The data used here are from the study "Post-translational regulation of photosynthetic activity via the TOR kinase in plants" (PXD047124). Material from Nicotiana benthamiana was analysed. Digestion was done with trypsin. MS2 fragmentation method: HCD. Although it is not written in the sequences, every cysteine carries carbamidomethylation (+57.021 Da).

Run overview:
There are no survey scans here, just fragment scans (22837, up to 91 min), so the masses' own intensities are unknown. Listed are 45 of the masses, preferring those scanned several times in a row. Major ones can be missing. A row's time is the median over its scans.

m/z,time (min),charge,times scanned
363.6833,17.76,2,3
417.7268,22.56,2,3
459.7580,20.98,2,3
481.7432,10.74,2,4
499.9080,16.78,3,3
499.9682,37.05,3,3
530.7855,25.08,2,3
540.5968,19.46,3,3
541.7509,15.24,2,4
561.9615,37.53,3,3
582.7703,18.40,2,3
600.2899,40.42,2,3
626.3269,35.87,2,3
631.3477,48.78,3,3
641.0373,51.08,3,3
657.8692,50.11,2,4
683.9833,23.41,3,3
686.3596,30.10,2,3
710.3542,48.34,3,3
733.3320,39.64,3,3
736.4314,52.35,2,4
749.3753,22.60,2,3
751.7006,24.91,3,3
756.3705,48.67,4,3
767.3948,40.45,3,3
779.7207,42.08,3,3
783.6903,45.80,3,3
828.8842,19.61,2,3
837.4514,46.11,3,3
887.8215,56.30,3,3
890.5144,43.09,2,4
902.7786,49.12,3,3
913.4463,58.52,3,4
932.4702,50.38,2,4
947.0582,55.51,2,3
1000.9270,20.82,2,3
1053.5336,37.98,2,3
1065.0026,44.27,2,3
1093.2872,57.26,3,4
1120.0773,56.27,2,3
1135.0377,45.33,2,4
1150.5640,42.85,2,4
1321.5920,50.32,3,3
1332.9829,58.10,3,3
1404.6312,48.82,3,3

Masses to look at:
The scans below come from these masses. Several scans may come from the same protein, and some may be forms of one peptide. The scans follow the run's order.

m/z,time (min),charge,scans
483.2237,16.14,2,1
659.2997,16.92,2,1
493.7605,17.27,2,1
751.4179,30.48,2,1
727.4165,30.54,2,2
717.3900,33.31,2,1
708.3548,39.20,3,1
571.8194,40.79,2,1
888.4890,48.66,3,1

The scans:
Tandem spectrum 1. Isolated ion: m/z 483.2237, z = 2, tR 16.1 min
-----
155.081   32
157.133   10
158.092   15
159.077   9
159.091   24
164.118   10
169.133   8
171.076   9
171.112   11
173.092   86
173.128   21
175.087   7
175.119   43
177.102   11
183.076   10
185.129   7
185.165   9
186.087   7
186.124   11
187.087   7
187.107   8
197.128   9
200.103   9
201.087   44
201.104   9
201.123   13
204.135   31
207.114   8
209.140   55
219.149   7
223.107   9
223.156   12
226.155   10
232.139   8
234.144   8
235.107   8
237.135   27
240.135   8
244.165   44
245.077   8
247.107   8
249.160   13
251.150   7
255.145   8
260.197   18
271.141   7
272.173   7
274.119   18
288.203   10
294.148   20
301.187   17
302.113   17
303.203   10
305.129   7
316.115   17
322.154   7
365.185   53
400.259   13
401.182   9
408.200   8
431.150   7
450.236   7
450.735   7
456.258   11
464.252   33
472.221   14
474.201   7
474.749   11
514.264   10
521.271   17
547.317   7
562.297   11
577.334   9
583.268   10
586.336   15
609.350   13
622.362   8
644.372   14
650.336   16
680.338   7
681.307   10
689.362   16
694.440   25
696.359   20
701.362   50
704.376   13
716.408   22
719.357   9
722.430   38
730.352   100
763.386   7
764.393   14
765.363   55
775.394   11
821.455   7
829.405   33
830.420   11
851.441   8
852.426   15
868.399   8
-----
ID: AEDWVAM(+15.99)K
Match confidence: near certain, 99%
Other contenders: none
Protein: Molybdate-anion transporter (LOC104242745, A0A1U7XZ10, Nicotiana sylvestris)
Fragment matches:
  294.148 y2
  365.185 y3
  464.252 y4
  650.336 y5
  765.363 y6
  201.087 b2
  316.115 b3
  301.187 y3-CH4SO
  586.336 y5-CH4SO
  701.362 y6-CH4SO
  183.076 b2-H2O
  173.092 a2
  401.182 int DWV
  472.221 int DWVA
  159.091 Imm-W

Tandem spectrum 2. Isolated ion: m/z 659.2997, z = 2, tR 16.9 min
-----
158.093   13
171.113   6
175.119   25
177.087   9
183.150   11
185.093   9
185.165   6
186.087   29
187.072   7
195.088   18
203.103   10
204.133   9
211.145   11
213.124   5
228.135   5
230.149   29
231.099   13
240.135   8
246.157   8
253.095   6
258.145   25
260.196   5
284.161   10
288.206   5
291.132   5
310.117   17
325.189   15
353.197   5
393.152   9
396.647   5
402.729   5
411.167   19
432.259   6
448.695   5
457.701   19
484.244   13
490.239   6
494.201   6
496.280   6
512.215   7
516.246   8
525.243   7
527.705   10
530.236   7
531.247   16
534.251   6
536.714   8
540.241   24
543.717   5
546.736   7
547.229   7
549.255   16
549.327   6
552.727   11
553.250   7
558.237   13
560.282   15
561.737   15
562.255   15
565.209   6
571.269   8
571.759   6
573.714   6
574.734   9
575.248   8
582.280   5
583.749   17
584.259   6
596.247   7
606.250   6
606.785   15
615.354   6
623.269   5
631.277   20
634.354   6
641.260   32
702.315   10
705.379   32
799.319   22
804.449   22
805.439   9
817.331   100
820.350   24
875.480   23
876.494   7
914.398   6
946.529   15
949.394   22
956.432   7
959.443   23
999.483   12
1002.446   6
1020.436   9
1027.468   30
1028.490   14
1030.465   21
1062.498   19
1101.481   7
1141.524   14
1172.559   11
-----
ID: ERDTEADPLNAS
Match confidence: near certain, 98%
Other contenders: none
Protein: Molybdate-anion transporter (LOC104242745, A0A1U7XZ10, Nicotiana sylvestris)
Fragment matches:
  177.087 y2
  291.132 y3
  631.277 b5
  702.315 b6
  817.331 b7
  914.398 b8
  457.701 b8^2
  1027.468 b9
  1141.524 b10
  571.269 b10^2
  606.785 b11^2
  484.244 y5-NH3
  799.319 b7-H2O
  448.695 b8-H2O^2
  562.255 b10-H2O^2
  999.483 a9
  325.189 int PLN

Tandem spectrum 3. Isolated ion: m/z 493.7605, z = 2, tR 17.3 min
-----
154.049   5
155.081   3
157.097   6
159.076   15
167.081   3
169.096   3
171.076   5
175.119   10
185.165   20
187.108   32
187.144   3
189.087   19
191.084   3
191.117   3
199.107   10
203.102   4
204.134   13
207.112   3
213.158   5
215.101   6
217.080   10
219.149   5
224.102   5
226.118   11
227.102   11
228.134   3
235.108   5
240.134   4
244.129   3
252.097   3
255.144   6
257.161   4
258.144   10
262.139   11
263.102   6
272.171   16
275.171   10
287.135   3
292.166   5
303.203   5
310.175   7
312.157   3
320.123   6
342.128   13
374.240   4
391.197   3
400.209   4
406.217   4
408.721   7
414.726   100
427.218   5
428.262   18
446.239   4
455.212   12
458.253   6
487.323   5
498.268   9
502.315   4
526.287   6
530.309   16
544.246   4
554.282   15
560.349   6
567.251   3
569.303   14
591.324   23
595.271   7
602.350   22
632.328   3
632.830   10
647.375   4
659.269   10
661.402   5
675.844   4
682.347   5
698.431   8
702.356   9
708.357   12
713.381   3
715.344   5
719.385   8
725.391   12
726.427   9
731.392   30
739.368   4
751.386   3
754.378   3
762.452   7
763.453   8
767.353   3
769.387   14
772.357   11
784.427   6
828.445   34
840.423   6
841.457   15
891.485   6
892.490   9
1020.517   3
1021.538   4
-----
ID: ASPEDLVQK
Match confidence: near certain, 99%
Other contenders: none
Protein: Ferredoxin--nitrite reductase, chloroplastic (nii3, Q76KB0, Nicotiana tabacum)
Fragment matches:
  275.171 y2
  374.240 y3
  487.323 y4
  602.350 y5
  731.392 y6
  828.445 y7
  414.726 y7^2
  159.076 b2
  257.161 y2-H2O
  258.144 y2-NH3
  713.381 y6-H2O
  406.217 y7-NH3^2
  595.271 b6-H2O
  228.134 a3
  342.128 int PED
  455.212 int PEDL
  554.282 int PEDLV

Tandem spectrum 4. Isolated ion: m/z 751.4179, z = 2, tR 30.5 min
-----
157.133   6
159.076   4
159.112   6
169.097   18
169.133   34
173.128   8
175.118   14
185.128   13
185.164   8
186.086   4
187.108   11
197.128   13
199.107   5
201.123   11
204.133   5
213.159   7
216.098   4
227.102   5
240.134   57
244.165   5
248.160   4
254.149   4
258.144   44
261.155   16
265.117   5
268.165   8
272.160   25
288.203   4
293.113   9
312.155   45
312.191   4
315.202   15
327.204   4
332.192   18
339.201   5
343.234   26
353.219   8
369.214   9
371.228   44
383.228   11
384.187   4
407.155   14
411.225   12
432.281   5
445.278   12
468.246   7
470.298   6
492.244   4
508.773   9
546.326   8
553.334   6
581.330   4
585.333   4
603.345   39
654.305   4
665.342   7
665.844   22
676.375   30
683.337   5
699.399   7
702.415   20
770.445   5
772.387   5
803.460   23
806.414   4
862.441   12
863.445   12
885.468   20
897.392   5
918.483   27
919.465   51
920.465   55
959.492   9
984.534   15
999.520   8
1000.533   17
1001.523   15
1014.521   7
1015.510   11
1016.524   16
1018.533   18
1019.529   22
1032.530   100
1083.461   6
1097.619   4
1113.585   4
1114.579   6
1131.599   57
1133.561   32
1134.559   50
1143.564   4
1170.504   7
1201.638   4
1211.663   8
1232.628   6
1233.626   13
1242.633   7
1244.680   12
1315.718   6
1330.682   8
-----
ID: VSALVNDTVGTLAGGK
Match confidence: near certain, 99%
Other contenders: none
Protein: Phosphotransferase (LOC104248401, A0A1U7YGL6, Nicotiana sylvestris)
Fragment matches:
  204.133 y2
  261.155 y3
  332.192 y4
  445.278 y5
  546.326 y6
  603.345 y7
  702.415 y8
  803.460 y9
  918.483 y10
  1032.530 y11
  1131.599 y12
  1244.680 y13
  1315.718 y14
  187.108 b2
  258.144 b3
  371.228 b4
  470.298 b5
  585.333 y7-H2O
  1014.521 y11-H2O
  1015.510 y11-NH3
  1113.585 y12-H2O
  1114.579 y12-NH3
  169.097 b2-H2O
  240.134 b3-H2O
  353.219 b4-H2O
  159.112 a2
  343.234 a4
  186.086 int AGG
  254.149 int SAL-H2O
  272.160 int SAL
  327.204 int LVN
Probable second peptide in the scan: YENLVDAGVIDPAK (2+, m/z 752.39): b2 293.113, y3 315.202, b3 407.155, y7 699.399, y9 885.468, y10 984.534, y11 1097.619, y12 1211.663

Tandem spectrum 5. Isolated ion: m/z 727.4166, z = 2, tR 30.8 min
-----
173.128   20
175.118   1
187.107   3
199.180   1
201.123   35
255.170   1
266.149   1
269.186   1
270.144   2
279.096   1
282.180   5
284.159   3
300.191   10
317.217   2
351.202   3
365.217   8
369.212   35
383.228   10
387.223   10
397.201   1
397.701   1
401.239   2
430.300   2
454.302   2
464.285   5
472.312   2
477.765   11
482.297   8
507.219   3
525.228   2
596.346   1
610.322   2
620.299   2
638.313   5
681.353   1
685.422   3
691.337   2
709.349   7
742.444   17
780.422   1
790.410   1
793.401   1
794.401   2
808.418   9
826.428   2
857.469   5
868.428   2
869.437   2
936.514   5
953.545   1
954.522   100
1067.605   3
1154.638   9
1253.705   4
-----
ID: no confident match

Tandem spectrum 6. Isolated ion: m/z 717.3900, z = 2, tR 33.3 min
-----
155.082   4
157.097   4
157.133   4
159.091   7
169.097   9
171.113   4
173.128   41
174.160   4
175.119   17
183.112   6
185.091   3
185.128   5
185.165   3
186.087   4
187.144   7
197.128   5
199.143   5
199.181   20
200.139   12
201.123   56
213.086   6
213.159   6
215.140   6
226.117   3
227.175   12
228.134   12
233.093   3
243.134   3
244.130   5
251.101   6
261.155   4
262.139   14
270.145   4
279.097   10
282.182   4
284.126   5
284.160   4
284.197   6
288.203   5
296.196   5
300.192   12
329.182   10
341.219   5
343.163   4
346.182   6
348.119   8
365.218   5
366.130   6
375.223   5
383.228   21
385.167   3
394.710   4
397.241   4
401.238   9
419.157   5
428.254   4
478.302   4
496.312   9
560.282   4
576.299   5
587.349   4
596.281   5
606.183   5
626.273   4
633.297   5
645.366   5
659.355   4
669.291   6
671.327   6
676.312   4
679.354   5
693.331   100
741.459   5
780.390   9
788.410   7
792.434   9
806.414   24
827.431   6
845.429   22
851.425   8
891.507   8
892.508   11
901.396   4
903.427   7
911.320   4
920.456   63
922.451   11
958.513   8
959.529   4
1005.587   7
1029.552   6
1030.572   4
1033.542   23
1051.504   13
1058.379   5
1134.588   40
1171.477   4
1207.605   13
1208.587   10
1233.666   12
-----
ID: SIVTLNLPSYGGGR
Match confidence: near certain, 99%
Other contenders: none
Protein: Diacylglycerol kinase (LOC104221495, A0A1U7VWV1, Nicotiana sylvestris)
Fragment matches:
  175.119 y1
  346.182 y4
  596.281 y6
  693.331 y7
  806.414 y8
  920.456 y9
  1033.542 y10
  1134.588 y11
  1233.666 y12
  201.123 b2
  300.192 b3
  401.238 b4
  788.410 y8-H2O
  394.710 y8-H2O^2
  903.427 y9-NH3
  183.112 b2-H2O
  282.182 b3-H2O
  383.228 b4-H2O
  496.312 b5-H2O
  173.128 a2
  157.097 int PS-CO
  185.091 int PS
  185.165 int IV-CO
  187.144 int TL-CO
  197.128 int TL-H2O
  200.139 int LN-CO
  213.159 int IV
  215.140 int TL
  228.134 int LN
  233.093 int SY-H2O
  251.101 int SY
  329.182 int TLN
  341.219 int LNL

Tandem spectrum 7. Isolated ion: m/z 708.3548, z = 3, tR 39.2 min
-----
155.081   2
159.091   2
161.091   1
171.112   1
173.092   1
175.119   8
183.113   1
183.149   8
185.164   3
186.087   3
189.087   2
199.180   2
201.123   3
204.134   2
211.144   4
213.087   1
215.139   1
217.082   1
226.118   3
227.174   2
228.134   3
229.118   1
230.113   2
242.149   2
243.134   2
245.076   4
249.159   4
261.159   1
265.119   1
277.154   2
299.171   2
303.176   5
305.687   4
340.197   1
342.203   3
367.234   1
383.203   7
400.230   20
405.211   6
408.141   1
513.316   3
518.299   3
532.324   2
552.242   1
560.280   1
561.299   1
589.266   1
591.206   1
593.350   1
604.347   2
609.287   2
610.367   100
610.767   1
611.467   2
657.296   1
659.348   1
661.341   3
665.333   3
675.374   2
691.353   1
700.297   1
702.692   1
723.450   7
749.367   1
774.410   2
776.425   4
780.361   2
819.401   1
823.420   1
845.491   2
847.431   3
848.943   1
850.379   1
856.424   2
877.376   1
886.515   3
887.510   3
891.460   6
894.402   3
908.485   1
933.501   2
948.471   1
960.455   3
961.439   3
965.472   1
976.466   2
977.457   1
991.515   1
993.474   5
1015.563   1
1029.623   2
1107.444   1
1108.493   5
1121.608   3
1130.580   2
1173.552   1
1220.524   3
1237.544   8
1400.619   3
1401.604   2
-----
ID: IYQLM(+15.99)DNVDEYIPIPQR
Match confidence: near certain, 99%
Other contenders: none
Protein: Elongation factor TuB, chloroplastic (TUFB, Q43364, Nicotiana sylvestris)
Fragment matches:
  175.119 y1
  303.176 y2
  400.230 y3
  513.316 y4
  610.367 y5
  305.687 y5^2
  723.450 y6
  886.515 y7
  1015.563 y8
  1130.580 y9
  277.154 b2
  405.211 b3
  518.299 b4
  665.333 b5
  780.361 b6
  894.402 b7
  993.474 b8
  1108.493 b9
  1237.544 b10
  1400.619 b11
  383.203 y3-NH3
  593.350 y5-NH3
  877.376 b7-NH3
  1220.524 b10-NH3
  249.159 a2
  965.472 a8
  183.149 int IP-CO
  211.144 int IP
  217.082 int DE-CO
  226.118 int PQ
  242.149 int QL
  245.076 int DE
  408.141 int DEY

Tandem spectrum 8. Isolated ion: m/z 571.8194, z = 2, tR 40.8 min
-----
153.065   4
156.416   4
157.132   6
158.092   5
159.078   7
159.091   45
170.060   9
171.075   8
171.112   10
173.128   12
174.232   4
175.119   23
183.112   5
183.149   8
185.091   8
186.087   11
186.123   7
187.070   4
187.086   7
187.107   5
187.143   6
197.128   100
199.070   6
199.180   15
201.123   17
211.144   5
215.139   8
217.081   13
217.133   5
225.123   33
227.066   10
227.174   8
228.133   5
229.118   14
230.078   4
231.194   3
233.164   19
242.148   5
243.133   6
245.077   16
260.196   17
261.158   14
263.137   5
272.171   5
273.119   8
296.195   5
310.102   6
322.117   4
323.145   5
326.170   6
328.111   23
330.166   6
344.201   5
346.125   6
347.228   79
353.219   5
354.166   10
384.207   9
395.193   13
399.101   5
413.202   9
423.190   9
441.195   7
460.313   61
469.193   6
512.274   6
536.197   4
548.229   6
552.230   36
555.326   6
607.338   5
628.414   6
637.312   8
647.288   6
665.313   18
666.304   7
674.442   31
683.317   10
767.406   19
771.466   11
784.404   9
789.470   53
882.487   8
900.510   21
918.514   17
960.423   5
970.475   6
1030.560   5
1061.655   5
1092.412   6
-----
ID: (-17.03)-QIEDTIISLK
Match confidence: near certain, 99%
Other contenders: none
Protein: D-xylose-proton symporter-like 3, chloroplastic isoform X1 (LOC104229061, A0A1U7WRK4, Nicotiana sylvestris)
Fragment matches:
  260.196 y2
  347.228 y3
  460.313 y4
  674.442 y6
  789.470 y7
  918.514 y8
  225.123 b2
  354.166 b3
  469.193 b4
  683.317 b6
  771.466 y7-H2O
  900.510 y8-H2O
  552.230 b5-H2O
  665.313 b6-H2O
  666.304 b6-NH3
  197.128 a2
  326.170 a3
  441.195 a4
  173.128 int IS-CO
  183.112 int IS-H2O
  187.143 int TI-CO
  199.070 int DT-H2O
  199.180 int II-CO
  201.123 int IS
  215.139 int TI
  217.081 int DT
  227.066 int ED-H2O
  227.174 int II
  243.133 int IE
  245.077 int ED
  328.111 int EDT-H2O
  330.166 int DTI
  346.125 int EDT

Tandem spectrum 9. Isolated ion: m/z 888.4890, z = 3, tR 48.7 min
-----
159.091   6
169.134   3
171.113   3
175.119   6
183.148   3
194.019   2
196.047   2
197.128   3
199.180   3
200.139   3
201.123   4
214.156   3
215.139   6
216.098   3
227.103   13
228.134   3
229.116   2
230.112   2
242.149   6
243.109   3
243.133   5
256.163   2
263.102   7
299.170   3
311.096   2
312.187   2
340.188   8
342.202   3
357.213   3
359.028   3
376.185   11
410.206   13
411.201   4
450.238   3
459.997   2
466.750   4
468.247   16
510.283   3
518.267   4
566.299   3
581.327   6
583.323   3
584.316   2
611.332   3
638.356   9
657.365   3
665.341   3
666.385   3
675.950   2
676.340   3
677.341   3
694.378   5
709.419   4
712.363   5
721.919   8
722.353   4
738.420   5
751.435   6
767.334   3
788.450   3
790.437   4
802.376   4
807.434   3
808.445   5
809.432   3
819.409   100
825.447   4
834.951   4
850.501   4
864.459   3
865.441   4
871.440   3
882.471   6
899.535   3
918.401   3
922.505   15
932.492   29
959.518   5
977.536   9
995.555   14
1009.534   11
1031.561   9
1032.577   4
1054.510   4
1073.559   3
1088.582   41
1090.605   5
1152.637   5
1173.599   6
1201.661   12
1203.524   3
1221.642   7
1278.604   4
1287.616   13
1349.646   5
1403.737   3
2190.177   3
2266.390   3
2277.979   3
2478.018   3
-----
ID: ISTPNAQLGLPELQLGVLPGFGGTQR
Match confidence: likely, 75%
Other contenders: none
Fragment matches:
  175.119 y1
  518.267 y5
  665.341 y6
  722.353 y7
  819.409 y8
  410.206 y8^2
  932.492 y9
  466.750 y9^2
  1031.561 y10
  1088.582 y11
  1201.661 y12
  721.919 y14^2
  834.951 y16^2
  201.123 b2
  712.363 b7
  825.447 b8
  882.471 b9
  995.555 b10
  1221.642 b12
  802.376 y8-NH3
  566.299 b6-H2O
  807.434 b8-H2O
  864.459 b9-H2O
  865.441 b9-NH3
  977.536 b10-H2O
  171.113 int LG
  214.156 int QL-CO
  215.139 int EL-CO
  216.098 int GGT
  227.103 int PE
  230.112 int TQ
  242.149 int QL
  243.133 int EL
  299.170 int QLG
  340.188 int LPE
  468.247 int PELQ
  581.327 int PELQL

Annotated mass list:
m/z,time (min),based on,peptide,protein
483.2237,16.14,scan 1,AEDWVAM(+15.99)K,Molybdate-anion transporter (A0A1U7XZ10)
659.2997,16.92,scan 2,ERDTEADPLNAS,Molybdate-anion transporter (A0A1U7XZ10)
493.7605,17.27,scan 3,ASPEDLVQK,nii3
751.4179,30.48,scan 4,VSALVNDTVGTLAGGK,Phosphotransferase (A0A1U7YGL6)
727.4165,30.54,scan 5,unlabelled,-
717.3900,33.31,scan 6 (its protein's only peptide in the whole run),SIVTLNLPSYGGGR,Diacylglycerol kinase (A0A1U7VWV1) (rests on one peptide)
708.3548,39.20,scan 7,IYQLM(+15.99)DNVDEYIPIPQR,TUFB
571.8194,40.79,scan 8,(-17.03)-QIEDTIISLK,"D-xylose-proton symporter-like 3, chloroplastic isoform X1 (A0A1U7WRK4)"
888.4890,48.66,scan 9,ISTPNAQLGLPELQLGVLPGFGGTQR (uncertain),-

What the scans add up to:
- Scans 1 and 2: 2 peptides of Molybdate-anion transporter (LOC104242745, A0A1U7XZ10, Nicotiana sylvestris). These scans cover residues 443-462 of its 462 residues.